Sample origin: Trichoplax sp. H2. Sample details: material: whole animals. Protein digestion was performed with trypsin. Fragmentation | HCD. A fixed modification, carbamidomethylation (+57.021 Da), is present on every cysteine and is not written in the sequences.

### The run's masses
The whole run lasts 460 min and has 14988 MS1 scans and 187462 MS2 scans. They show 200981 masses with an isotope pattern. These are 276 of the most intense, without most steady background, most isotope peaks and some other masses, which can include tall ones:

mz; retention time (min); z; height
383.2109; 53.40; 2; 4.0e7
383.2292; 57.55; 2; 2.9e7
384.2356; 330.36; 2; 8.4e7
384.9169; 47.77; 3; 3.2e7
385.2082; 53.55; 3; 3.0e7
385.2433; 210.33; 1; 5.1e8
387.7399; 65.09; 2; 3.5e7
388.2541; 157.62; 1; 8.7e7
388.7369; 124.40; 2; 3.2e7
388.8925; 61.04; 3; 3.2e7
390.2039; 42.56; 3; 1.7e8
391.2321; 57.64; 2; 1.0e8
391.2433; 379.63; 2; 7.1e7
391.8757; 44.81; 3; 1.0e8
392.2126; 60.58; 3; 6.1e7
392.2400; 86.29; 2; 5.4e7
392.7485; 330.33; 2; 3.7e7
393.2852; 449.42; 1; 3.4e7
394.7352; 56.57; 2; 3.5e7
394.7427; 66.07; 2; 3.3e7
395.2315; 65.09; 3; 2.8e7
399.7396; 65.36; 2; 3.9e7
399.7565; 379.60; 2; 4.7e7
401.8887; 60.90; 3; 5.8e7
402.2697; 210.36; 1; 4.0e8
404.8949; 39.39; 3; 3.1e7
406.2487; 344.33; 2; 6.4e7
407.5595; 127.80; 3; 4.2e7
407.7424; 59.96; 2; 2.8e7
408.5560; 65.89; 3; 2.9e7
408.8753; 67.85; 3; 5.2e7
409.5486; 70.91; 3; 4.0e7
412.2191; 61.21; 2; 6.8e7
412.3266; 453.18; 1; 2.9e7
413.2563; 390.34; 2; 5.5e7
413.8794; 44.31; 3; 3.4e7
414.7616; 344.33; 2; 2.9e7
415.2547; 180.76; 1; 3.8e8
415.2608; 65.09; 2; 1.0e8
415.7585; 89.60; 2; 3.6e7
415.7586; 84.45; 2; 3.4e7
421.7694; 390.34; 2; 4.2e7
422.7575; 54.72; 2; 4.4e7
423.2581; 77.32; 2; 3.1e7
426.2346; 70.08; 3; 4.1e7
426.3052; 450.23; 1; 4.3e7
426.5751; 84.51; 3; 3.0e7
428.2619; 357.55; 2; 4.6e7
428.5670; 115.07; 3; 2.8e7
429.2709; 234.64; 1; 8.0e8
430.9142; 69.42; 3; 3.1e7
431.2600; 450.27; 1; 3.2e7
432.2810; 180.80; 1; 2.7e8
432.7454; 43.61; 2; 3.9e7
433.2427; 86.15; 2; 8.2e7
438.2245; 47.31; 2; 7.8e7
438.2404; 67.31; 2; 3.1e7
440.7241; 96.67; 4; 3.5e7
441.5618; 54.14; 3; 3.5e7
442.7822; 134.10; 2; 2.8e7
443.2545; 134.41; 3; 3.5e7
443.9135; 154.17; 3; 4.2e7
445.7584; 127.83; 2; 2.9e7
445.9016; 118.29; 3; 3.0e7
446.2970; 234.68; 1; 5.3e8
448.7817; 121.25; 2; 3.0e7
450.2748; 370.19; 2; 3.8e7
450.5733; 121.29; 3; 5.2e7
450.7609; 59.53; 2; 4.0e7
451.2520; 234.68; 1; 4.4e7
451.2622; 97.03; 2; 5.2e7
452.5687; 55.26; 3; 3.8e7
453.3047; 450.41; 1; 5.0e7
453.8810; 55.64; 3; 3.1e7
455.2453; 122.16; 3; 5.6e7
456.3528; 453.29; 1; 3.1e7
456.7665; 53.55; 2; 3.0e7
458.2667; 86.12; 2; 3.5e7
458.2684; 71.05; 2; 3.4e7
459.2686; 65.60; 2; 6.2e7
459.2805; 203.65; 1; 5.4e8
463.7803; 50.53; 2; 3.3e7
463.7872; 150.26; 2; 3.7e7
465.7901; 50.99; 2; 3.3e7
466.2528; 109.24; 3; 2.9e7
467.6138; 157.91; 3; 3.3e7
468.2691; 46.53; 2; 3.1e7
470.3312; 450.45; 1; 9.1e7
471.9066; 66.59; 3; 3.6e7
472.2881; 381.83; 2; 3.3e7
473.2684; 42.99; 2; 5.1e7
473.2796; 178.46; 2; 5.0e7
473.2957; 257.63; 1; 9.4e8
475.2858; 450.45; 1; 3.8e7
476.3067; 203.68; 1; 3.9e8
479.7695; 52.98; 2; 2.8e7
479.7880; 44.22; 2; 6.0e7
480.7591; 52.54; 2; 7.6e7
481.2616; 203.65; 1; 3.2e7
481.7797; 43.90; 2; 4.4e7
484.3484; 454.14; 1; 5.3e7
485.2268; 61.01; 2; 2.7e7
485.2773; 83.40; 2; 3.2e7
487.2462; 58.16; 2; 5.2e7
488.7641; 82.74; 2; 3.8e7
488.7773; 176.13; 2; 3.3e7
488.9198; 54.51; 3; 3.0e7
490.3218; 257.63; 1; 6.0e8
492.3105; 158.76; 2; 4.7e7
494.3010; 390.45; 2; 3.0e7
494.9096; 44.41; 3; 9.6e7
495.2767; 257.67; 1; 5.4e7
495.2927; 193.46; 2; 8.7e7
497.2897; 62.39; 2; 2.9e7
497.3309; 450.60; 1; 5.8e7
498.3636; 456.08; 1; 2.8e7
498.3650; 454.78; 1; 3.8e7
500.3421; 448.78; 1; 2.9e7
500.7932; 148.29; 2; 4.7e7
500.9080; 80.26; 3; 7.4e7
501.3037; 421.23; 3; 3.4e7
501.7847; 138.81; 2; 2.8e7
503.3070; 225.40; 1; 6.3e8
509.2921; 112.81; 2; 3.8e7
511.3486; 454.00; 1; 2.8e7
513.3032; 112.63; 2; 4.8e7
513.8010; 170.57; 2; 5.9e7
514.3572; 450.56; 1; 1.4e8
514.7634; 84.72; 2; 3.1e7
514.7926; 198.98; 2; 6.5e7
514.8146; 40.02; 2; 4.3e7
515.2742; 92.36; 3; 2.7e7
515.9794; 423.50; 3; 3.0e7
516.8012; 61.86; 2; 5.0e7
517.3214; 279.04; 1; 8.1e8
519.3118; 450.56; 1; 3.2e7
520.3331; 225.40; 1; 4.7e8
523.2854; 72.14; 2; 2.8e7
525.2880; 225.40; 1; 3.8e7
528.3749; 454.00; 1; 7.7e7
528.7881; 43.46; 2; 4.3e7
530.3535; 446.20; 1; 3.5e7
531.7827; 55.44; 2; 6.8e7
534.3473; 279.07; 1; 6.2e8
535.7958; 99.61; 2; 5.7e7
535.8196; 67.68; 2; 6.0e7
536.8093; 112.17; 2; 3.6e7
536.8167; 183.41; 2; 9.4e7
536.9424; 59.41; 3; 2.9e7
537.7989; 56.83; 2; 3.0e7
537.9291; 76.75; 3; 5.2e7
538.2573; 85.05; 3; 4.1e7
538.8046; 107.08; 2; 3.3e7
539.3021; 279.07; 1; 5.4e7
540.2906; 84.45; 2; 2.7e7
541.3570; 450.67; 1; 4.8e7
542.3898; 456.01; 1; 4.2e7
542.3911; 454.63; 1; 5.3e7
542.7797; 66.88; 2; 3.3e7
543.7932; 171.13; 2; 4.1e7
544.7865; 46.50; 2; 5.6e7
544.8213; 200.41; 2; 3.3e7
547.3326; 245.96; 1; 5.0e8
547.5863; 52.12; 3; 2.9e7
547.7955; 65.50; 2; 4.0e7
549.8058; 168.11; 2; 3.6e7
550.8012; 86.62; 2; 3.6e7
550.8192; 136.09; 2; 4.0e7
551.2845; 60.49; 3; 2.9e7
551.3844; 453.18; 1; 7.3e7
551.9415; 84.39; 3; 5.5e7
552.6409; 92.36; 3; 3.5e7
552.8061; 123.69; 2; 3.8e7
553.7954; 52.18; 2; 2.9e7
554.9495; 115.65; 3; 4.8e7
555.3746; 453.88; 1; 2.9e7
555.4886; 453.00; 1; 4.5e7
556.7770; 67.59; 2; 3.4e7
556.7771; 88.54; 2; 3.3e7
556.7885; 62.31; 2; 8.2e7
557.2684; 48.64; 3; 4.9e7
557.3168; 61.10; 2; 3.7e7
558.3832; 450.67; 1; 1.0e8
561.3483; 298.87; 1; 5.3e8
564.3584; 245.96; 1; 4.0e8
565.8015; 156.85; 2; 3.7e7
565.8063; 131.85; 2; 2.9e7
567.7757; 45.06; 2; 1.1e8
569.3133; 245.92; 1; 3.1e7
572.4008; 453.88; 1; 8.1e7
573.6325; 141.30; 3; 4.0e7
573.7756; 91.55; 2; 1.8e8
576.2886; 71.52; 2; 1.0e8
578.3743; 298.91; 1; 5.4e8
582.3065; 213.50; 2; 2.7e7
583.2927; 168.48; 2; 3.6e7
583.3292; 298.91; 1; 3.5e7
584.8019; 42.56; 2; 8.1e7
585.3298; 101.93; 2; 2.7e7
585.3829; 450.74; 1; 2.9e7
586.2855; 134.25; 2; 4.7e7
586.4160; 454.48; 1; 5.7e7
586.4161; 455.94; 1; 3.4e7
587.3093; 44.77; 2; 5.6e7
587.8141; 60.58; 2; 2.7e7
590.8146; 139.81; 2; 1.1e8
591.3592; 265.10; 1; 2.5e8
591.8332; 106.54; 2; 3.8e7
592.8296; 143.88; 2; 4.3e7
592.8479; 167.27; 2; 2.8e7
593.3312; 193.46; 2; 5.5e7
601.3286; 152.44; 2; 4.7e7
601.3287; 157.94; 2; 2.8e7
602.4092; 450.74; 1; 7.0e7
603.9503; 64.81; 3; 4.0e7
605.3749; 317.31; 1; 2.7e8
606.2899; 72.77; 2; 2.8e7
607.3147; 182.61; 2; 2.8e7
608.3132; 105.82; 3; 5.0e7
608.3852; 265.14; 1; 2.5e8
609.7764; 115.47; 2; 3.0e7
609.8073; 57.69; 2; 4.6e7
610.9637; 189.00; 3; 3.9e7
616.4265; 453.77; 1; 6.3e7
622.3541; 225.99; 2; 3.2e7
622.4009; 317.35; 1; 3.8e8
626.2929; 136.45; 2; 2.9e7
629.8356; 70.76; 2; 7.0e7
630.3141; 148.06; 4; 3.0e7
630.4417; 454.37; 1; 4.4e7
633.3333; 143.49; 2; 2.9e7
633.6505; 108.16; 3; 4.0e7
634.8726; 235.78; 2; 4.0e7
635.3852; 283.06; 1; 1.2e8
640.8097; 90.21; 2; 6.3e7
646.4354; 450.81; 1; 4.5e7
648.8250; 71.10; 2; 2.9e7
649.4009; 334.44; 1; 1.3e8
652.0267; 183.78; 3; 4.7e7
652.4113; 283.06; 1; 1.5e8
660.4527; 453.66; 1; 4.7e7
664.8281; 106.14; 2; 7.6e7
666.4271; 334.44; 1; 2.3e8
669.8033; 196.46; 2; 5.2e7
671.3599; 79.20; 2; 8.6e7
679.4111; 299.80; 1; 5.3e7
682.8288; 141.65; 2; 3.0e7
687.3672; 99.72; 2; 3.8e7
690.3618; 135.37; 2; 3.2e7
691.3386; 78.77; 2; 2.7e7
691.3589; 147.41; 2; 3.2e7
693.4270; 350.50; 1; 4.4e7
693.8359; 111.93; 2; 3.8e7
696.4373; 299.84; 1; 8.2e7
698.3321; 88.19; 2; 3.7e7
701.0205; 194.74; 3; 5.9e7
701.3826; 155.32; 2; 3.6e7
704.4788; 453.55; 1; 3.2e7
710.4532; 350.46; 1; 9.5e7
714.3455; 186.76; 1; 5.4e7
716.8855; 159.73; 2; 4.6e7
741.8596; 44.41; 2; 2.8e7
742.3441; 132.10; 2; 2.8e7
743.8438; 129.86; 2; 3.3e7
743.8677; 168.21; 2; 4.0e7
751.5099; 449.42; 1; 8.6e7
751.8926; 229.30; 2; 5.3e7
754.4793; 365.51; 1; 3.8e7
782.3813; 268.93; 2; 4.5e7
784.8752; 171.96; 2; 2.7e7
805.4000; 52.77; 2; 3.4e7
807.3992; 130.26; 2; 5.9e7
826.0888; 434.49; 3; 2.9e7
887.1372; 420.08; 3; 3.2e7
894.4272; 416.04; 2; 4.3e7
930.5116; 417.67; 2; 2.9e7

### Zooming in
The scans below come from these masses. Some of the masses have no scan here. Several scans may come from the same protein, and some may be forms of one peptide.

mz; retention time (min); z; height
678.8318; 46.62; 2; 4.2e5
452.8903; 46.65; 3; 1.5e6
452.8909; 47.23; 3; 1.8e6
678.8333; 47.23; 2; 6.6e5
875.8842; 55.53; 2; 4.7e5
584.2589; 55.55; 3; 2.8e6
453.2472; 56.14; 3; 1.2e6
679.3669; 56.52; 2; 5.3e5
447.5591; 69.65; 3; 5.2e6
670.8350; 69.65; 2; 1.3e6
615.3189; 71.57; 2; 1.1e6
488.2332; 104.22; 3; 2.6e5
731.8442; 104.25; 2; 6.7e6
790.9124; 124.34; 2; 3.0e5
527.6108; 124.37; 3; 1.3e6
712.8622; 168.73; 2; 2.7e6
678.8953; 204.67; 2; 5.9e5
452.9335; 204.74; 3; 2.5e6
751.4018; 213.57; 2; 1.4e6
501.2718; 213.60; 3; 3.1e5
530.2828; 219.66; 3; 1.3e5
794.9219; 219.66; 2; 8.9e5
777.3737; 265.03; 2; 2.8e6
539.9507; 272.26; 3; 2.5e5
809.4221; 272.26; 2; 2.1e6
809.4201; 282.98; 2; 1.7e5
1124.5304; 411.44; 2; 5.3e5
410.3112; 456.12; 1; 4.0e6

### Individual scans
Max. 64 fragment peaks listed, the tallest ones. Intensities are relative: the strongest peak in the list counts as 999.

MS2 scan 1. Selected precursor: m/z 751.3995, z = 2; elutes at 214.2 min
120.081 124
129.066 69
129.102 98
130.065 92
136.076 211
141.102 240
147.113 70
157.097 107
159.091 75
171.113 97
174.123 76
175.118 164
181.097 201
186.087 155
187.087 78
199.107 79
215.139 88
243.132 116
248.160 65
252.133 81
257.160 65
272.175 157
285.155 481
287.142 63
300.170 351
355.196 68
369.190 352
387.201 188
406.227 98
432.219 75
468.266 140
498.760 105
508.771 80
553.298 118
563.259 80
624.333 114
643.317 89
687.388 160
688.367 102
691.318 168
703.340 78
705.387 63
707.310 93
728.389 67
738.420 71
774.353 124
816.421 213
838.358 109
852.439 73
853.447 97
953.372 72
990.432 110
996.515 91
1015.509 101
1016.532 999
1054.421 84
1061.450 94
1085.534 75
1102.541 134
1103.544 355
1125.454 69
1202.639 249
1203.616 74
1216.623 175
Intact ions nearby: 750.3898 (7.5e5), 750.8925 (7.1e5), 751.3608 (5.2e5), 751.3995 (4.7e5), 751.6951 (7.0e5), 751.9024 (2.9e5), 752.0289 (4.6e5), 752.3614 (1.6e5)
Peak annotations: imm. W at 159.09; y1+ at 175.12; a2+ at 272.18; b2+ at 300.17; b3-H2O+ at 369.19; b3+ at 387.20; y10++ at 508.77; y10+ at 1016.53; y12+ at 1202.64
Candidate: IWSVPTTGITEAAR (prob. 0.90)
From: MAM domain-containing protein (TRIADDRAFT_64188, B3S5U0, Trichoplax adhaerens)

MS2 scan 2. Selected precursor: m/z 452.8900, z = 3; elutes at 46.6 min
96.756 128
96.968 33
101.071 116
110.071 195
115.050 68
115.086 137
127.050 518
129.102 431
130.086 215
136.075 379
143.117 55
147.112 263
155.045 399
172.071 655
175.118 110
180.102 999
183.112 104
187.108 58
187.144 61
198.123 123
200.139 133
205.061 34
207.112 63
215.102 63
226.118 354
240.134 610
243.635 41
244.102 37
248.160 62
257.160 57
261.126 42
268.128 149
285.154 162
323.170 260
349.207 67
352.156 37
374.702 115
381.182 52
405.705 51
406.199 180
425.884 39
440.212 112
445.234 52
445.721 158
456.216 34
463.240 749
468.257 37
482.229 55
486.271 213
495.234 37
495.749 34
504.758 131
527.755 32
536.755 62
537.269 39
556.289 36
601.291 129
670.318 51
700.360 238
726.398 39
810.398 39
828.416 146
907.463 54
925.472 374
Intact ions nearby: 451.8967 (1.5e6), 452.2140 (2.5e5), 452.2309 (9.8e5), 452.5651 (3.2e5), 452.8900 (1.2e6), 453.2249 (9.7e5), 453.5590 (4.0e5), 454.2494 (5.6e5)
Peak annotations: imm. Q at 101.07; imm. H at 110.07; y1-H2O+ at 129.10; y1-NH3+ at 130.09; y1+ at 147.11; b2-NH3+ at 155.05; b2+ at 172.07; internal VD-CO at 187.11; internal PQ-CO at 198.12; internal VD at 215.10; internal PQ at 226.12; y4++ at 243.64; y2+ at 248.16; a3+ at 257.16; internal IM[Oxidation] at 261.13; b3-NH3+ at 268.13; b3+ at 285.15; y3+ at 349.21; y7-H2O++ at 405.71; y7-NH3++ at 406.20; internal PQVD at 440.21; y8++ at 463.24; y4-H2O+ at 468.26; y4+ at 486.27; y9-CH4SO++ at 504.76; y9-H2O++ at 527.76; y9++ at 536.76; y5+ at 601.29; y6+ at 700.36; y7+ at 828.42; y8-H2O+ at 907.46; y8+ at 925.47
Candidate: GNIM[Oxidation]PQVDHTTK (prob. 0.99)
From: MAM domain-containing protein (TRIADDRAFT_64188, B3S5U0, Trichoplax adhaerens)

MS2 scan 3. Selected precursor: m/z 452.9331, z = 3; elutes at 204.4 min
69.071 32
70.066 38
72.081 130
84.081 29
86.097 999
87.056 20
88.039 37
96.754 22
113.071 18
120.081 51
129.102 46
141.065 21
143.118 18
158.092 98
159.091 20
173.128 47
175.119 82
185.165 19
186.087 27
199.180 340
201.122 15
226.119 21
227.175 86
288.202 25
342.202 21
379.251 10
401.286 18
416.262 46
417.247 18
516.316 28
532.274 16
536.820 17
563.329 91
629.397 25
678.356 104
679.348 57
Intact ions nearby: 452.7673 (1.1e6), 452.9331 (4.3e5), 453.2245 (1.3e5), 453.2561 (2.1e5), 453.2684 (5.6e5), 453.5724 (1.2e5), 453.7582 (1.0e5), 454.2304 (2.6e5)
Peak annotations: imm. V at 72.08; imm. K-NH3 at 84.08; imm. L/I at 86.10; a1+ at 87.06; imm. D at 88.04; a2+ at 158.09; internal SL-CO at 173.13; y1+ at 175.12; b2+ at 186.09; internal LL-CO at 199.18; internal SL at 201.12; internal LL at 227.18; y2+ at 288.20; internal LDL at 342.20; y6++ at 379.25; y3+ at 401.29; y4+ at 516.32; y9++ at 536.82; y5+ at 629.40
Candidate: NAVSLDKLDLLR (prob. 0.99)
From: MAM domain-containing protein (TRIADDRAFT_64188, B3S5U0, Trichoplax adhaerens)

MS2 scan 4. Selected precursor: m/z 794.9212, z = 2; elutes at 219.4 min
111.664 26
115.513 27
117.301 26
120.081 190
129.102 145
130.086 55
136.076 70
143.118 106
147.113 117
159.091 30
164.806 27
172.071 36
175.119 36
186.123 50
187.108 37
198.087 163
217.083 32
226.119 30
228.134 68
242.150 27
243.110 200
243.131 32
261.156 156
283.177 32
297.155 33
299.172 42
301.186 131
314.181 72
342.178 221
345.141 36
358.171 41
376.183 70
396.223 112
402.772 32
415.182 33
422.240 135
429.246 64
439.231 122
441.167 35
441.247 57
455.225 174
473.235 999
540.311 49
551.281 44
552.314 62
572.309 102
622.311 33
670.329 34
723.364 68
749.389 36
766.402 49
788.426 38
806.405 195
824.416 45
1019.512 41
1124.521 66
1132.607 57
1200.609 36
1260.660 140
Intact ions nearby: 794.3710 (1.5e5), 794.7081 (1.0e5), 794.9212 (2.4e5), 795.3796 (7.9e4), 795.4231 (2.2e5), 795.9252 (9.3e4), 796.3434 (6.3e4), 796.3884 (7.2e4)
Peak annotations: y1-H2O+ at 129.10; y1-NH3+ at 130.09; imm. Y at 136.08; y1+ at 147.11; y2-H2O+ at 186.12; y2-NH3+ at 187.11; b3-H2O+ at 198.09; internal LN at 228.13; internal IGA at 242.15; y3+ at 261.16; internal ALN at 299.17; y4-H2O+ at 358.17; y4+ at 376.18; b6-H2O+ at 439.23; y5+ at 473.24; b7-H2O+ at 552.31; y6+ at 572.31; y16++ at 766.40; y8+ at 806.41; y10+ at 1019.51; y11+ at 1132.61; y13+ at 1260.66
Candidate: GTGIGALNVYAVPN[Deamidated]GGK (prob. 0.99)
From: MAM domain-containing protein (TRIADDRAFT_64188, B3S5U0, Trichoplax adhaerens)

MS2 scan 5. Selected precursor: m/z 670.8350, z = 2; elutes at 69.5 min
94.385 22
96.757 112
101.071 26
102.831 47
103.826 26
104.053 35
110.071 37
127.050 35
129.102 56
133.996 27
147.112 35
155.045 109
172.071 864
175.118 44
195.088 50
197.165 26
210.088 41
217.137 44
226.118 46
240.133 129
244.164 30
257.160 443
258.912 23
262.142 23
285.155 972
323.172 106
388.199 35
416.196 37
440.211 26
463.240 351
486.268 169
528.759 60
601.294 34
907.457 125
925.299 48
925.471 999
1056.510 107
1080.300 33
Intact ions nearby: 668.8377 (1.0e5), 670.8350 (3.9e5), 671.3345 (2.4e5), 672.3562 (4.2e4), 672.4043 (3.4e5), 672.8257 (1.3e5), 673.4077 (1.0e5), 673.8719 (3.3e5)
Against scan 2, the neutral mass is about 15.99 Da lighter. Recurring here: scan 2's b2+, b3+, y1+, y4+, y5+, y8+ and y8++. Moved by the same mass, divided by the ion's charge: that scan's y9++ to 528.76.
Peak annotations: imm. Q at 101.07; imm. M at 104.05; imm. H at 110.07; y1-H2O+ at 129.10; y1+ at 147.11; b2-NH3+ at 155.05; b2+ at 172.07; internal PQ at 226.12; a3+ at 257.16; b3+ at 285.16; a4+ at 388.20; b4+ at 416.20; internal PQVD at 440.21; y8++ at 463.24; y4+ at 486.27; y9++ at 528.76; y5+ at 601.29; y8-H2O+ at 907.46; y8+ at 925.47; y9+ at 1056.51
Candidate: GNIMPQVDHTTK (prob. 0.99)
From: MAM domain-containing protein (TRIADDRAFT_64188, B3S5U0, Trichoplax adhaerens)

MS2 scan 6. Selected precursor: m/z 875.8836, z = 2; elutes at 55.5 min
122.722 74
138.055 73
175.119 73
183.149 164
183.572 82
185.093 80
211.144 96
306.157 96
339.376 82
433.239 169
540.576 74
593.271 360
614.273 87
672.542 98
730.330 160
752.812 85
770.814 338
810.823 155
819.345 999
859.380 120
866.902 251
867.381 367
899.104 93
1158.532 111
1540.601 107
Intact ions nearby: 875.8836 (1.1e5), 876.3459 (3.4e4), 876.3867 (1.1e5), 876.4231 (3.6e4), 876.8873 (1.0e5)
Peak annotations: a2+ at 183.15; internal PS at 185.09; b2+ at 211.14; y4+ at 433.24; y5+ at 593.27; y6+ at 730.33; y13++ at 770.81; y14-NH3++ at 810.82; y14++ at 819.35; y7-H2O+ at 859.38; p-NH3++ at 867.38
Candidate: LPSCSSNQFHCGQTK (prob. 0.90)
From: MAM domain-containing protein (TRIADDRAFT_64188, B3S5U0, Trichoplax adhaerens)

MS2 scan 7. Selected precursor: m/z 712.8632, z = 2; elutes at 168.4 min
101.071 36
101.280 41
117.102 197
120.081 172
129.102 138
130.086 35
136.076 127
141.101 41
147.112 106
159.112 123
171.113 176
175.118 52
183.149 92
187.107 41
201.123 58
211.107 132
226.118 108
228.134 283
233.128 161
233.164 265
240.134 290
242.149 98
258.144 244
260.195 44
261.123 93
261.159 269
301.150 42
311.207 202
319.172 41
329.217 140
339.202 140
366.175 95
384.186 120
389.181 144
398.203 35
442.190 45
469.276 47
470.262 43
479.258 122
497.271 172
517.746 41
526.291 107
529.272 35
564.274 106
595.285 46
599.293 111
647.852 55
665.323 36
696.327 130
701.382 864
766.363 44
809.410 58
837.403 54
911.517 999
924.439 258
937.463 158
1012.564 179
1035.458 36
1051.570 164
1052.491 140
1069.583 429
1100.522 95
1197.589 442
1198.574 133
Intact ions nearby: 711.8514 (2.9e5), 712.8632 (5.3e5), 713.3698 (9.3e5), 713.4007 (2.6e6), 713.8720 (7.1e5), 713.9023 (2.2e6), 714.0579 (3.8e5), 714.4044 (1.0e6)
Peak annotations: imm. Q at 101.07; imm. F at 120.08; imm. Y at 136.08; y1+ at 175.12; b2-NH3+ at 211.11; b2+ at 228.13; y3+ at 319.17; y5+ at 595.29; y10++ at 599.29; y6+ at 696.33; y7+ at 809.41; y8+ at 937.46; y9+ at 1100.52; y10+ at 1197.59
Candidate: VQPYQLTFEGSR (prob. 0.99)
From: MAM domain-containing protein (TRIADDRAFT_64188, B3S5U0, Trichoplax adhaerens)
Further peaks fit a co-eluting peptide: IGSVGTPIPNTELK [z=2] - y1+ at 147.11; b2+ at 171.11; b3+ at 258.14; y2+ at 260.20; y6+ at 701.38; y8+ at 911.52; y9+ at 1012.56; y10+ at 1069.58

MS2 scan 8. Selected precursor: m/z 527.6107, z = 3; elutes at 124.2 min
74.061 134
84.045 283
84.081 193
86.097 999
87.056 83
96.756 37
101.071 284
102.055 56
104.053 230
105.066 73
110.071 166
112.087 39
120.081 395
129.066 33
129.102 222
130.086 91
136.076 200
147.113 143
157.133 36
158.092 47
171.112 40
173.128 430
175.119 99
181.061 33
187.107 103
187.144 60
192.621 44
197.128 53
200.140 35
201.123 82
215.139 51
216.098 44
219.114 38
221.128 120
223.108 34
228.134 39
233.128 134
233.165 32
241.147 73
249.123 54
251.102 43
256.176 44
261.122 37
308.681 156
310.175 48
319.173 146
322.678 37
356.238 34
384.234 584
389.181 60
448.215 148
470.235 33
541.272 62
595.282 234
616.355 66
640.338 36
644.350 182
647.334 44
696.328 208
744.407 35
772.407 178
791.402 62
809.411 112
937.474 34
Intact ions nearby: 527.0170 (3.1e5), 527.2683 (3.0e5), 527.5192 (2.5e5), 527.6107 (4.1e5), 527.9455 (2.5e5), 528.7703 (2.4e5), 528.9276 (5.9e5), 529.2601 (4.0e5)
Relative to scan 7, the neutral mass is about 156.10 Da heavier. Shared peaks include that scan's y1+, y3+, y5+, y6+, y7+ and y8+. Moved by the same mass: scan 7's b2+ to 384.23 (b3+ here).
Peak annotations: imm. T at 74.06; imm. E-H2O at 84.05; imm. L/I at 86.10; imm. Q at 101.07; imm. E at 102.06; imm. R-NH3 at 112.09; b2-NH3++ at 120.08; imm. Y at 136.08; y1-NH3+ at 158.09; y1+ at 175.12; internal LT-CO at 187.14; b3++ at 192.62; internal LT-H2O at 197.13; internal VQ-CO at 200.14; internal LT at 215.14; y4-NH3++ at 216.10; internal TF-CO at 221.13; internal VQ at 228.13; internal PY-CO at 233.13; b4++ at 241.15; internal TF at 249.12; b2+ at 256.18; internal PY at 261.12; y3+ at 319.17; b5++ at 322.68; a3+ at 356.24; b3+ at 384.23; internal QPY at 389.18; y4+ at 448.22; y5+ at 595.28; a5+ at 616.36; b5+ at 644.35; y6+ at 696.33; b6+ at 772.41; y7-H2O+ at 791.40; y7+ at 809.41; y8+ at 937.47
Candidate: RVQPYQLTFEGSR (prob. 0.99)
From: MAM domain-containing protein (TRIADDRAFT_64188, B3S5U0, Trichoplax adhaerens)

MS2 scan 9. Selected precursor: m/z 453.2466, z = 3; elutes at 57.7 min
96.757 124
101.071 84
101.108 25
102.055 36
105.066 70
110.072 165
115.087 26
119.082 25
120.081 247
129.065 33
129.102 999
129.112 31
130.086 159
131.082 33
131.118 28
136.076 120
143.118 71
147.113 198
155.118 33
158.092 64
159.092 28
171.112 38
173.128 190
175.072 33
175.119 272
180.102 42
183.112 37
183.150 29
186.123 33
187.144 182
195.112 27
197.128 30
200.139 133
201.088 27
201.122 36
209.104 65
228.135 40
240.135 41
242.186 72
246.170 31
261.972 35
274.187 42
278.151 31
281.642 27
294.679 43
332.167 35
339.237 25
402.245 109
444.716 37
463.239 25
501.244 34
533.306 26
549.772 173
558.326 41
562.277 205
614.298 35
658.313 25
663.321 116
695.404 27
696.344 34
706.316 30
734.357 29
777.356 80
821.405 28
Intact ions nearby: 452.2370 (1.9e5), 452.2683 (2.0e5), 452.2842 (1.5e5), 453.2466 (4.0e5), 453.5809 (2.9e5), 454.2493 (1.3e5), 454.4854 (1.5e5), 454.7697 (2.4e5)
Peak annotations: imm. Q at 101.07; a1+ at 101.11; imm. R at 129.11; y1-NH3+ at 158.09; y1+ at 175.12; b2+ at 242.19; y2+ at 274.19; y4++ at 281.64; y5++ at 332.17; b3+ at 339.24; y3+ at 402.25; y9-H2O++ at 501.24; y10-H2O++ at 549.77; y4+ at 562.28; y5+ at 663.32; b7+ at 695.40; y6+ at 734.36; y7+ at 821.41
Candidate: KLPPTSATCQVR (prob. 0.99)
From: MAM domain-containing protein (TRIADDRAFT_64188, B3S5U0, Trichoplax adhaerens)

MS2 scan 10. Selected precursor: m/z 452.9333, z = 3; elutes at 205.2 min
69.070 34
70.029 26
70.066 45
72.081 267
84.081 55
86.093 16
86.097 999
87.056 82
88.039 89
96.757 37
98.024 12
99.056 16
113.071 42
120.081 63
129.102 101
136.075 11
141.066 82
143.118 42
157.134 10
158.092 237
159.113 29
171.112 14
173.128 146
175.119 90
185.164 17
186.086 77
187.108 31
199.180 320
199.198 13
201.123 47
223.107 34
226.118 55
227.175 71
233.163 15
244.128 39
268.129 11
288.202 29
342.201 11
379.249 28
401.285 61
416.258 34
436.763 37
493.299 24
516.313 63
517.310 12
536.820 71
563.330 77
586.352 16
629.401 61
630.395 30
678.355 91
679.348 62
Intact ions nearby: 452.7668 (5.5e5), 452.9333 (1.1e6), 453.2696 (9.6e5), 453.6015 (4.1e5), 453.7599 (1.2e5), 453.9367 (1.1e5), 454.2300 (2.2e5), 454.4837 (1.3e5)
Same precursor as scan 3. Recurring here: that scan's b2+, y1+, y2+, y3+, y4+, y5+, y6++ and y9++.
Peak annotations: imm. V at 72.08; imm. K-NH3 at 84.08; imm. L/I at 86.10; a1+ at 87.06; imm. D at 88.04; internal AV-CO at 143.12; a2+ at 158.09; internal VS-CO at 159.11; internal AV at 171.11; internal SL-CO at 173.13; y1+ at 175.12; b2+ at 186.09; internal VS at 187.11; internal LL-CO at 199.18; internal SL at 201.12; internal LL at 227.18; internal DK at 244.13; b3-NH3+ at 268.13; y2+ at 288.20; internal LDL at 342.20; y6++ at 379.25; y3+ at 401.29; y7++ at 436.76; y8++ at 493.30; y4+ at 516.31; y9++ at 536.82; y10++ at 586.35; y5+ at 629.40
Candidate: NAVSLDKLDLLR (prob. 0.99)
From: MAM domain-containing protein (TRIADDRAFT_64188, B3S5U0, Trichoplax adhaerens)

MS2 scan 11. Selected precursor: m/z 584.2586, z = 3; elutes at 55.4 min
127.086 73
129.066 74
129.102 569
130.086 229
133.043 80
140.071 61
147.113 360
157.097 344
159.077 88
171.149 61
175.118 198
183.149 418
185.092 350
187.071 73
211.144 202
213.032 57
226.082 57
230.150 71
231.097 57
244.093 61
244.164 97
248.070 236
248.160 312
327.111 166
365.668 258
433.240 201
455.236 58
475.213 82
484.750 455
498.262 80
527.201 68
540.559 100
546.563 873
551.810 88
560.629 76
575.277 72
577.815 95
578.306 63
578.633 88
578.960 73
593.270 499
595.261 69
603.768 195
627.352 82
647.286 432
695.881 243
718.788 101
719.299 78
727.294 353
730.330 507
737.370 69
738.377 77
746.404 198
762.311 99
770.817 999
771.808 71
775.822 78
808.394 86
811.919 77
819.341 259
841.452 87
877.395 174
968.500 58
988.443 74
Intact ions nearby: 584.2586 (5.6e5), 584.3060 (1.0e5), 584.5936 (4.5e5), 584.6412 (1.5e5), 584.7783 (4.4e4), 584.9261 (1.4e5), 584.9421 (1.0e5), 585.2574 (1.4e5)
The same neutral mass as scan 6, in a different charge state and at about the same time. Recurring here: scan 6's b2+, y4+, y5+, y6+, y13++ and y14++.
Peak annotations: y1-H2O+ at 129.10; y1-NH3+ at 130.09; imm. C(cam) at 133.04; y1+ at 147.11; internal PS-CO at 157.10; a2+ at 183.15; internal PS at 185.09; b2+ at 211.14; y2-H2O+ at 230.15; internal SC at 248.07; y2+ at 248.16; y6++ at 365.67; y4+ at 433.24; y14+++ at 546.56; y5+ at 593.27; y10-NH3++ at 595.26; y10++ at 603.77; y11++ at 647.29; y12-NH3++ at 718.79; y12++ at 727.29; y6+ at 730.33; y13++ at 770.82; y14++ at 819.34; y7+ at 877.40
Candidate: LPSCSSNQFHCGQTK (prob. 0.99)
From: MAM domain-containing protein (TRIADDRAFT_64188, B3S5U0, Trichoplax adhaerens)

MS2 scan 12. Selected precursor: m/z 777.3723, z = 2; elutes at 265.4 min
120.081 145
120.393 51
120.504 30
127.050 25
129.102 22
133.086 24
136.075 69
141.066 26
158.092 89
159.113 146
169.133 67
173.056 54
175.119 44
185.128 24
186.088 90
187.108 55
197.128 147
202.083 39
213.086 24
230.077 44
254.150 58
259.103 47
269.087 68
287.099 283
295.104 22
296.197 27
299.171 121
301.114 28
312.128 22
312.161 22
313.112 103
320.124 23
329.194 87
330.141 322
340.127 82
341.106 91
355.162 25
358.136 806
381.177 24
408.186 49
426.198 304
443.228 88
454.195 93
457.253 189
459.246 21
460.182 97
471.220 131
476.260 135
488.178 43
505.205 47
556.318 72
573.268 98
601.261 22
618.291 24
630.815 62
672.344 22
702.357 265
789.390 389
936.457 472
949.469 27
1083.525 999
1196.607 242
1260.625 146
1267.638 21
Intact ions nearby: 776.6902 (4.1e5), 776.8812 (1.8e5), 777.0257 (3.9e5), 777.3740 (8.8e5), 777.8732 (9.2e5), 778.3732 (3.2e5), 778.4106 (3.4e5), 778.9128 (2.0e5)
Peak annotations: imm. F at 120.08; y1-NH3+ at 158.09; b2+ at 173.06; y1+ at 175.12; internal AI at 185.13; internal NA at 186.09; internal DN-CO at 202.08; internal DN at 230.08; a3+ at 259.10; b3-H2O+ at 269.09; b3+ at 287.10; internal NAI at 299.17; internal DNA at 301.11; y3+ at 329.19; a4+ at 330.14; b4-H2O+ at 340.13; b4-NH3+ at 341.11; b4+ at 358.14; a5+ at 443.23; b5-NH3+ at 454.20; b5+ at 471.22; y4+ at 476.26; b6-NH3+ at 601.26; b6+ at 618.29; y6+ at 702.36; y7+ at 789.39; y8+ at 936.46; y9+ at 1083.53; y10+ at 1196.61; y11+ at 1267.64
Candidate: GDNAIFFSPEFGPR (prob. 0.99)
From: MAM domain-containing protein (TRIADDRAFT_64188, B3S5U0, Trichoplax adhaerens)

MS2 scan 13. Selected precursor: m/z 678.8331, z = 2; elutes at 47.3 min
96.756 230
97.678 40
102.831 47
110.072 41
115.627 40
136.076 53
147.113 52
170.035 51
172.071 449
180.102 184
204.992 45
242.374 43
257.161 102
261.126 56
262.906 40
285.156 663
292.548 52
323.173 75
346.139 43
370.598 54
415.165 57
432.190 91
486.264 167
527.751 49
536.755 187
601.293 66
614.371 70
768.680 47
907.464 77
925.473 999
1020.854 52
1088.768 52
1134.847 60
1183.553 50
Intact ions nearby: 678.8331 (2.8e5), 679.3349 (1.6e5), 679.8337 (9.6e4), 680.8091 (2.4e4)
Same neutral mass as scan 2, at another charge. The peaks in common include scan 2's b2+, b3+, y1+, y4+, y5+, y8+ and y9++.
Peak annotations: imm. H at 110.07; y1+ at 147.11; b2+ at 172.07; a3+ at 257.16; internal IM[Oxidation] at 261.13; b3+ at 285.16; b4-NH3+ at 415.17; b4+ at 432.19; y4+ at 486.26; y9-H2O++ at 527.75; y9++ at 536.76; y5+ at 601.29; y8-H2O+ at 907.46; y8+ at 925.47
Candidate: GNIM[Oxidation]PQVDHTTK (prob. 0.99)
From: MAM domain-containing protein (TRIADDRAFT_64188, B3S5U0, Trichoplax adhaerens)

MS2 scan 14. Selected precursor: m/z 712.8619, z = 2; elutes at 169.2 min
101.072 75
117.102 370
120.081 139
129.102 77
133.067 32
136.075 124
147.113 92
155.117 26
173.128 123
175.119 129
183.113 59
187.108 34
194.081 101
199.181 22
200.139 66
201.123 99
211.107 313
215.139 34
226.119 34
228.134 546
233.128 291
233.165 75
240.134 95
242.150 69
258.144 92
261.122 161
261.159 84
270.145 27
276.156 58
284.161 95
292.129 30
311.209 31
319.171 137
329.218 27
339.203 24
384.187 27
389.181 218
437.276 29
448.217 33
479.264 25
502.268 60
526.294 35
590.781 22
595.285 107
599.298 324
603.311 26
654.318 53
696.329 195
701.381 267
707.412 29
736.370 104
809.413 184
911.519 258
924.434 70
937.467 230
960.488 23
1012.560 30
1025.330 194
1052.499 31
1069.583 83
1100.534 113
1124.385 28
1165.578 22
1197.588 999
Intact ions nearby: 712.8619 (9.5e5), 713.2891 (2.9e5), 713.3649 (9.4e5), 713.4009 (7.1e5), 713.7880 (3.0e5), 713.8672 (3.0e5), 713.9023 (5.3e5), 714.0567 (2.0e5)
The same precursor as scan 7. Recurring here: scan 7's y3+, y5+, y6+, y7+, y8+, y9+, y10+ and y10++.
Peak annotations: imm. Q at 101.07; imm. F at 120.08; imm. Y at 136.08; y1+ at 175.12; a2+ at 200.14; b2-NH3+ at 211.11; internal LT at 215.14; internal QP at 226.12; b2+ at 228.13; internal PY-CO at 233.13; internal QL at 242.15; internal PY at 261.12; internal YQ at 292.13; y3+ at 319.17; internal QPY at 389.18; y4+ at 448.22; internal PYQL at 502.27; y10-NH3++ at 590.78; y5+ at 595.29; y10++ at 599.30; internal PYQLT at 603.31; y11-H2O++ at 654.32; y6+ at 696.33; y7+ at 809.41; y8+ at 937.47; b8-NH3+ at 960.49; y9+ at 1100.53; y10+ at 1197.59
Candidate: VQPYQLTFEGSR (prob. 0.99)
From: MAM domain-containing protein (TRIADDRAFT_64188, B3S5U0, Trichoplax adhaerens)
Further peaks fit a co-eluting peptide: IGSVGTPIPNTELK [z=2] - y1+ at 147.11; b3+ at 258.14; y6+ at 701.38; y8+ at 911.52; y9+ at 1012.56; y10+ at 1069.58

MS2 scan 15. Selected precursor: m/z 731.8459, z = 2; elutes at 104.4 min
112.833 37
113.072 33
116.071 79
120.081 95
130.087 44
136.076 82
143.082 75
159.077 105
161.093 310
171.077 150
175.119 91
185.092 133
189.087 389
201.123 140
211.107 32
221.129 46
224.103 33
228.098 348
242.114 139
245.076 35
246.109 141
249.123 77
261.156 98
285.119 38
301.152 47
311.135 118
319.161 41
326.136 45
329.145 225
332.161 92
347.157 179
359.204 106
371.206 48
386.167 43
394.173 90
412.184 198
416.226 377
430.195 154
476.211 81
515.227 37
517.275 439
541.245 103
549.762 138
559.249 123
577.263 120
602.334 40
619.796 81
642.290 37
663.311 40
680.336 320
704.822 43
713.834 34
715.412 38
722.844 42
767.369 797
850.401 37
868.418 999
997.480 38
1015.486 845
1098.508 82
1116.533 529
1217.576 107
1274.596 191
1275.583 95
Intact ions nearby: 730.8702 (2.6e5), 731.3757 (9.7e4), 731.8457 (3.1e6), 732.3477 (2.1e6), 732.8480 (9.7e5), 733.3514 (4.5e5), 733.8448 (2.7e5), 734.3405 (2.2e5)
Peak annotations: imm. F at 120.08; imm. Y at 136.08; internal GT at 159.08; a2+ at 161.09; b2-H2O+ at 171.08; y1+ at 175.12; internal PS at 185.09; b2+ at 189.09; internal TF-CO at 221.13; internal GPS-H2O at 224.10; b3-H2O+ at 228.10; internal GPS at 242.11; b3+ at 246.11; internal TF at 249.12; a4+ at 319.16; b4-H2O+ at 329.15; b4+ at 347.16; y3+ at 359.20; y4+ at 416.23; b5-H2O+ at 430.20; y5+ at 517.28; y10-H2O++ at 549.76; b6-H2O+ at 577.26; y6-NH3+ at 663.31; y6+ at 680.34; p-H2O++ at 722.84; y7+ at 767.37; y8-H2O+ at 850.40; y8+ at 868.42; y9-H2O+ at 997.48; y9+ at 1015.49; y10+ at 1116.53; y11+ at 1217.58; y12+ at 1274.60
Candidate: TSGTTFTSYTGPSR (prob. 0.99)
From: MAM domain-containing protein (TRIADDRAFT_64188, B3S5U0, Trichoplax adhaerens)

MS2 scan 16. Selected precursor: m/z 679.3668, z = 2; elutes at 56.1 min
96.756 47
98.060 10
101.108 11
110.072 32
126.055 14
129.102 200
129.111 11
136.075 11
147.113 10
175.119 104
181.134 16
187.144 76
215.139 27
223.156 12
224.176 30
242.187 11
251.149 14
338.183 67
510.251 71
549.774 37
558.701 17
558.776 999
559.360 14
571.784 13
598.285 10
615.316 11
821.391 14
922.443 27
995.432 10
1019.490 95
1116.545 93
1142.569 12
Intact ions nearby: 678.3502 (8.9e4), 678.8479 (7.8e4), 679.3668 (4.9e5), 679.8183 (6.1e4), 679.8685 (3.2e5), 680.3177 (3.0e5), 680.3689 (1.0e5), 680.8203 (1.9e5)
Same neutral mass as scan 9, at another charge, but 2 min earlier. Shared peaks include scan 9's b2+, y1+ and y7+.
Peak annotations: a1+ at 101.11; y1+ at 175.12; b2-H2O+ at 224.18; b2+ at 242.19; y9++ at 510.25; y10-H2O++ at 549.77; y10++ at 558.78; y11++ at 615.32; y7+ at 821.39; y8+ at 922.44; y9+ at 1019.49; y10+ at 1116.55
Candidate: KLPPTSATCQVR (prob. 0.99)
From: MAM domain-containing protein (TRIADDRAFT_64188, B3S5U0, Trichoplax adhaerens)

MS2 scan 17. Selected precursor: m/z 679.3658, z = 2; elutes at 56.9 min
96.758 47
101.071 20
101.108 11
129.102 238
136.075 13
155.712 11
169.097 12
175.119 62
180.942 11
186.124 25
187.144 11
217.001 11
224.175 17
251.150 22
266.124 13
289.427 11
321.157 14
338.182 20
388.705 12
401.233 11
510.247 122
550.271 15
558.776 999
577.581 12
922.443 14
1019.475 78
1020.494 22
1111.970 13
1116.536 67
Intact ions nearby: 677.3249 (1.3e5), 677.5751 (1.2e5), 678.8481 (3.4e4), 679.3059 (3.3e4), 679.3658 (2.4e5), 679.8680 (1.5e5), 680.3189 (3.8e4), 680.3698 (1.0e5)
The same precursor as scan 16. Recurring here: that scan's y1+, y8+, y9+, y9++, y10+ and y10++.
Peak annotations: imm. Q at 101.07; a1+ at 101.11; y1+ at 175.12; b2-H2O+ at 224.18; y9++ at 510.25; y10-NH3++ at 550.27; y10++ at 558.78; y8+ at 922.44; y9+ at 1019.48; y10+ at 1116.54
Candidate: KLPPTSATCQVR (prob. 0.90)
From: MAM domain-containing protein (TRIADDRAFT_64188, B3S5U0, Trichoplax adhaerens)

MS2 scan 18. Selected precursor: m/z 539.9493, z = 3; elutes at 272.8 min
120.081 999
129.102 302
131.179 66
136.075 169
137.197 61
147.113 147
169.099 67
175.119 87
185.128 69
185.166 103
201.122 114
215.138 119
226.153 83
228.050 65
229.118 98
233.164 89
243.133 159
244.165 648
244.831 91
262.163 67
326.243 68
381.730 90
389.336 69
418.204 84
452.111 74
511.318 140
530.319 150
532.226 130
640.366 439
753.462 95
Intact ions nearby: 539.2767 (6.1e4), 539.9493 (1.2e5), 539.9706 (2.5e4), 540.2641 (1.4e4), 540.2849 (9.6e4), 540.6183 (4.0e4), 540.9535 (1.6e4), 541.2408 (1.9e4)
Peak annotations: imm. F at 120.08; y1-H2O+ at 129.10; y1+ at 147.11; internal DL-CO at 201.12; internal IE-CO at 215.14; y2-H2O+ at 226.15; internal DL at 229.12; internal IE at 243.13; y2+ at 244.17; y5+ at 511.32; b5+ at 532.23; y6+ at 640.37
Candidate: TSDLDVSFIEGPIPK (prob. 0.90)
From: MAM domain-containing protein (TRIADDRAFT_64188, B3S5U0, Trichoplax adhaerens)

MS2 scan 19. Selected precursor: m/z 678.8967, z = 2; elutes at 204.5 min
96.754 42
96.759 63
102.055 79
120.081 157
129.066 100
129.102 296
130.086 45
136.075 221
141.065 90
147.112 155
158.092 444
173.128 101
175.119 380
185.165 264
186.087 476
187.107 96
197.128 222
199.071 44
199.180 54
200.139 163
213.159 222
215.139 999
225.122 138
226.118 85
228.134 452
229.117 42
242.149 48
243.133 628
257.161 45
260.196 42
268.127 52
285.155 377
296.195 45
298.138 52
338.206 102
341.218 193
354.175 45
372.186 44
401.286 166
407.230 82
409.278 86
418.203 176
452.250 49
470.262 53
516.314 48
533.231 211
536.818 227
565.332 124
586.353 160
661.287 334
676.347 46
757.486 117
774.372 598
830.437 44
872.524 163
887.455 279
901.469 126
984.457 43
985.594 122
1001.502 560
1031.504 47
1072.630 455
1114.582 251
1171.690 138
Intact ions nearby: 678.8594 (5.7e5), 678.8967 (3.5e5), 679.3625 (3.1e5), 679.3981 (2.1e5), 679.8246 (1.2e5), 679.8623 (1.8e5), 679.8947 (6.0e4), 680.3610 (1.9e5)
The same neutral mass as scan 10, in a different charge state. Recurring here: that scan's b2+, y1+, y3+, y4+, y9++ and y10++.
Peak annotations: a2+ at 158.09; y1+ at 175.12; b2+ at 186.09; a3+ at 257.16; b3-NH3+ at 268.13; b3+ at 285.16; b4-H2O+ at 354.18; b4+ at 372.19; y3+ at 401.29; y4+ at 516.31; y9++ at 536.82; y10++ at 586.35; y6+ at 757.49; y7+ at 872.52; y8+ at 985.59; y9+ at 1072.63; y10+ at 1171.69
Candidate: NAVSLDKLDLLR (prob. 0.99)
From: MAM domain-containing protein (TRIADDRAFT_64188, B3S5U0, Trichoplax adhaerens)
Further peaks fit a co-eluting peptide: EIINLLQDNER [z=2] - b2+ at 243.13; y3+ at 418.20; b4+ at 470.26; y4+ at 533.23; y5+ at 661.29; y6+ at 774.37; y7+ at 887.46; y8+ at 1001.50; y9+ at 1114.58

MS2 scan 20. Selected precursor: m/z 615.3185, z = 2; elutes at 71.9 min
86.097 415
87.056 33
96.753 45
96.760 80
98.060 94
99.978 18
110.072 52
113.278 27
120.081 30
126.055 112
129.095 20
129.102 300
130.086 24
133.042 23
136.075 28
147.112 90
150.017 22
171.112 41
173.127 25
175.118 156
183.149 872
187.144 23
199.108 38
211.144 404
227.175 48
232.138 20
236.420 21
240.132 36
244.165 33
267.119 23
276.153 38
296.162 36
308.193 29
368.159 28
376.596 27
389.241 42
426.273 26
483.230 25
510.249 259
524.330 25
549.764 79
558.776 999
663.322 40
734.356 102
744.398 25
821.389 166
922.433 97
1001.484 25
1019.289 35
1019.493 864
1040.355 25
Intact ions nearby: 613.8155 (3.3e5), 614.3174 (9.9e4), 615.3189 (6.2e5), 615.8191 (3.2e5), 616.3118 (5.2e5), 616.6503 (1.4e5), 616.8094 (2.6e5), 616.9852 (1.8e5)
Relative to scan 17, the neutral mass is about 128.09 Da lighter. Shared peaks include scan 17's y1+, y8+, y9+, y9++ and y10++.
Peak annotations: imm. L/I at 86.10; imm. C(cam) at 133.04; internal PT-CO at 171.11; y1+ at 175.12; a2+ at 183.15; internal PT at 199.11; b2+ at 211.14; b3+ at 308.19; y9++ at 510.25; y10-H2O++ at 549.76; y10++ at 558.78; y5+ at 663.32; y6+ at 734.36; y7+ at 821.39; y8+ at 922.43; y9-H2O+ at 1001.48; y9+ at 1019.49
Candidate: LPPTSATCQVR (prob. 0.99)
From: MAM domain-containing protein (TRIADDRAFT_64188, B3S5U0, Trichoplax adhaerens)

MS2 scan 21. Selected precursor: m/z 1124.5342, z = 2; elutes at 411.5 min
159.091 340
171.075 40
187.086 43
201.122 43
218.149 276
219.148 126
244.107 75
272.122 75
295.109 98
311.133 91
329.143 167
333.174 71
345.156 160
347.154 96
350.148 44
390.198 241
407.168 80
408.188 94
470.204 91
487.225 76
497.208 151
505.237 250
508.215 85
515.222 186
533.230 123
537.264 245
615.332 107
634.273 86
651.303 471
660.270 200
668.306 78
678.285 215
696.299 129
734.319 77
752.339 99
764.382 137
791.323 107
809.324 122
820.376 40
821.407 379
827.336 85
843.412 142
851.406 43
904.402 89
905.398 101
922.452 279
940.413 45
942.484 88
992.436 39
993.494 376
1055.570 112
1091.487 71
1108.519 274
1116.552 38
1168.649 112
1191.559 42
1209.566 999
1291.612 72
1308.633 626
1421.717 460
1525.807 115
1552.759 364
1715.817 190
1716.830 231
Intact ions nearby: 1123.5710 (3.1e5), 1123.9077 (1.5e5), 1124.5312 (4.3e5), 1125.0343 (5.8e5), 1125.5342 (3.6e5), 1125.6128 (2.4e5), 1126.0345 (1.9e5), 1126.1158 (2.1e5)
Peak annotations: imm. W at 159.09; b2-H2O+ at 171.08; y2-NH3+ at 201.12; y2+ at 218.15; internal GW at 244.11; b3-H2O+ at 272.12; internal YM at 295.11; b4-H2O+ at 329.14; y3+ at 333.17; internal TGW at 345.16; b4+ at 347.15; internal WY at 350.15; y4+ at 390.20; internal GWY at 407.17; a5+ at 505.24; internal TGWY at 508.22; b5-H2O+ at 515.22; b5+ at 533.23; y5+ at 537.26; y6-NH3+ at 634.27; y6+ at 651.30; b6-H2O+ at 678.29; b6+ at 696.30; y7+ at 764.38; b7-H2O+ at 809.32; y8+ at 821.41; b7+ at 827.34; y9+ at 922.45; b8+ at 940.41; y10+ at 993.49; y11-NH3+ at 1091.49; y11+ at 1108.52; y12-H2O+ at 1191.56; y12+ at 1209.57; y13-NH3+ at 1291.61; y13+ at 1308.63; y14+ at 1421.72; y15+ at 1552.76; y16+ at 1715.82; y16+ 13C at 1716.83
Candidate: STTGWYMLVTDATGLNFGDAK (prob. 0.99)
From: MAM domain-containing protein (TRIADDRAFT_64188, B3S5U0, Trichoplax adhaerens)

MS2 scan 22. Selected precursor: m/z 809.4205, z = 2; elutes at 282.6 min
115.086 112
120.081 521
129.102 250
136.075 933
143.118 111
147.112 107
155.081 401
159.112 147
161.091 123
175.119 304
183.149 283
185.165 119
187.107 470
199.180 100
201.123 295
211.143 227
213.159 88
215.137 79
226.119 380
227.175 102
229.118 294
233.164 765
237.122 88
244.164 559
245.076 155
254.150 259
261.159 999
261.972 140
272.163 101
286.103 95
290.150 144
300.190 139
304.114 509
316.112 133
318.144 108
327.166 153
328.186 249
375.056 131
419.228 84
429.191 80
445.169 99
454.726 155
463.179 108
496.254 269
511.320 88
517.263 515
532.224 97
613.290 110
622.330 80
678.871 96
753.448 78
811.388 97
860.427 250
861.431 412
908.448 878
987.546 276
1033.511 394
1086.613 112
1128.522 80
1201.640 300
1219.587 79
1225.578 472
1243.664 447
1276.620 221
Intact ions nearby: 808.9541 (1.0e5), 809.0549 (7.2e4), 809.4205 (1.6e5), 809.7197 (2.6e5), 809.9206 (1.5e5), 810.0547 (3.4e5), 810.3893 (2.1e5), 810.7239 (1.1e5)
Same neutral mass as scan 18, in a different charge state, but 10 min later. Shared peaks include that scan's b5+, y1+, y2+ and y5+.
Peak annotations: imm. F at 120.08; y1-H2O+ at 129.10; y1+ at 147.11; a2+ at 161.09; y2+ at 244.16; b3-H2O+ at 286.10; b3+ at 304.11; y5+ at 511.32; b5+ at 532.22; y7+ at 753.45; y9+ at 987.55; y10+ at 1086.61; y11+ at 1201.64
Candidate: TSDLDVSFIEGPIPK (prob. 0.99)
From: MAM domain-containing protein (TRIADDRAFT_64188, B3S5U0, Trichoplax adhaerens)
Further peaks fit a co-eluting peptide: GTLFLGDGDPQTPGYPSIDSAYR [z=3] - y1+ at 175.12; b4+ at 419.23; y7+ at 811.39; y8+ at 908.45; y10+ at 1128.52; y11+ at 1225.58

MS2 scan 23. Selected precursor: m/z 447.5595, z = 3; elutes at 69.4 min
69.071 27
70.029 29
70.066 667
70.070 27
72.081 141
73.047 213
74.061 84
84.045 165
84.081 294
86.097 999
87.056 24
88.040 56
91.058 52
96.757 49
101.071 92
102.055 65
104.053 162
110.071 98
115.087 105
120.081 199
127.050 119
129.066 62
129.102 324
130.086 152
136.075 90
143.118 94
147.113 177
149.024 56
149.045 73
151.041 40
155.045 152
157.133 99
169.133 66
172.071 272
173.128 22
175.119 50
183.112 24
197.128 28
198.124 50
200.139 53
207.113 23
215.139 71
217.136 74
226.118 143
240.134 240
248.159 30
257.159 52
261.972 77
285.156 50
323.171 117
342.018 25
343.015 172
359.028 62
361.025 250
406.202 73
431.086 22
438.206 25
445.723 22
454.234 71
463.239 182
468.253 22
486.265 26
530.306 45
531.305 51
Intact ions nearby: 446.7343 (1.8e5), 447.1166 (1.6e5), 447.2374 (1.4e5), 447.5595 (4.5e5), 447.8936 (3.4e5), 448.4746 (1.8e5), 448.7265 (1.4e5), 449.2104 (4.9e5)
The same neutral mass as scan 5, in a different charge state and at about the same time. The peaks in common include scan 5's b2+, b3+, y1+, y4+ and y8++.
Peak annotations: imm. P at 70.07; imm. V at 72.08; y1++ at 74.06; imm. Q-NH3 at 84.05; imm. K-NH3 at 84.08; imm. L/I at 86.10; imm. N at 87.06; imm. D at 88.04; imm. Q at 101.07; imm. M at 104.05; imm. H at 110.07; y1-H2O+ at 129.10; y1-NH3+ at 130.09; y1+ at 147.11; b2-NH3+ at 155.05; b2+ at 172.07; internal PQ-CO at 198.12; internal PQ at 226.12; y2+ at 248.16; a3+ at 257.16; b3+ at 285.16; y7-NH3++ at 406.20; y8-H2O++ at 454.23; y8++ at 463.24; y4-H2O+ at 468.25; y4+ at 486.27
Candidate: GNIMPQVDHTTK (prob. 0.95)
From: MAM domain-containing protein (TRIADDRAFT_64188, B3S5U0, Trichoplax adhaerens)

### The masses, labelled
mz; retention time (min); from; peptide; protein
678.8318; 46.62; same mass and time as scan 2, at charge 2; GNIM[Oxidation]PQVDHTTK; MAM domain-containing protein (B3S5U0)
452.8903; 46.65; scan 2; GNIM[Oxidation]PQVDHTTK; MAM domain-containing protein (B3S5U0)
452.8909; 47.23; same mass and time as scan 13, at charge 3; GNIM[Oxidation]PQVDHTTK; MAM domain-containing protein (B3S5U0)
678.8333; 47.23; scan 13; GNIM[Oxidation]PQVDHTTK; MAM domain-containing protein (B3S5U0)
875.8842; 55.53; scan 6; LPSCSSNQFHCGQTK; MAM domain-containing protein (B3S5U0)
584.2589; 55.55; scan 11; LPSCSSNQFHCGQTK; MAM domain-containing protein (B3S5U0)
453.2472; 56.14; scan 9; KLPPTSATCQVR; MAM domain-containing protein (B3S5U0)
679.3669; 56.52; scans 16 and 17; KLPPTSATCQVR; MAM domain-containing protein (B3S5U0)
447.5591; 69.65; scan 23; GNIMPQVDHTTK; MAM domain-containing protein (B3S5U0)
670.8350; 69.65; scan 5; GNIMPQVDHTTK; MAM domain-containing protein (B3S5U0)
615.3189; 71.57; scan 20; LPPTSATCQVR; MAM domain-containing protein (B3S5U0)
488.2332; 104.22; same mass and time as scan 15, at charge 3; TSGTTFTSYTGPSR; MAM domain-containing protein (B3S5U0)
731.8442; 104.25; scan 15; TSGTTFTSYTGPSR; MAM domain-containing protein (B3S5U0)
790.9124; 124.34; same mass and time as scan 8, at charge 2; RVQPYQLTFEGSR; MAM domain-containing protein (B3S5U0)
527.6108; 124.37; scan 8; RVQPYQLTFEGSR; MAM domain-containing protein (B3S5U0)
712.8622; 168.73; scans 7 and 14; VQPYQLTFEGSR; MAM domain-containing protein (B3S5U0)
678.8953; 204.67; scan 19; NAVSLDKLDLLR; MAM domain-containing protein (B3S5U0)
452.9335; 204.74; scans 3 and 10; NAVSLDKLDLLR; MAM domain-containing protein (B3S5U0)
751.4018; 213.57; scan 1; IWSVPTTGITEAAR; MAM domain-containing protein (B3S5U0)
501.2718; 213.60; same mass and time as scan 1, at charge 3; IWSVPTTGITEAAR; MAM domain-containing protein (B3S5U0)
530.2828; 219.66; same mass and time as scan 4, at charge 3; GTGIGALNVYAVPN[Deamidated]GGK; MAM domain-containing protein (B3S5U0)
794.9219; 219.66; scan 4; GTGIGALNVYAVPN[Deamidated]GGK; MAM domain-containing protein (B3S5U0)
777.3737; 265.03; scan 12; GDNAIFFSPEFGPR; MAM domain-containing protein (B3S5U0)
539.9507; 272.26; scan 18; TSDLDVSFIEGPIPK; MAM domain-containing protein (B3S5U0)
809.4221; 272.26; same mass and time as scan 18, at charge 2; TSDLDVSFIEGPIPK; MAM domain-containing protein (B3S5U0)
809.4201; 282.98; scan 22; TSDLDVSFIEGPIPK; MAM domain-containing protein (B3S5U0)
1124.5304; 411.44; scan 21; STTGWYMLVTDATGLNFGDAK; MAM domain-containing protein (B3S5U0)
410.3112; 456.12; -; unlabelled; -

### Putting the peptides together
- Scans 1, 2, 3, 4, 5, 6, 7, 8, 9, 10, 11, 12, 13, 14, 15, 16, 17, 18, 19, 20, 21, 22 and 23: 13 peptides of MAM domain-containing protein (TRIADDRAFT_64188, B3S5U0, Trichoplax adhaerens). These scans cover residues 796-809, 869-880, 916-929, 1094-1126, 1131-1142, 1154-1168, 1192-1204, 1228-1242, 1295-1308 and 1358-1374 of its 4197 residues.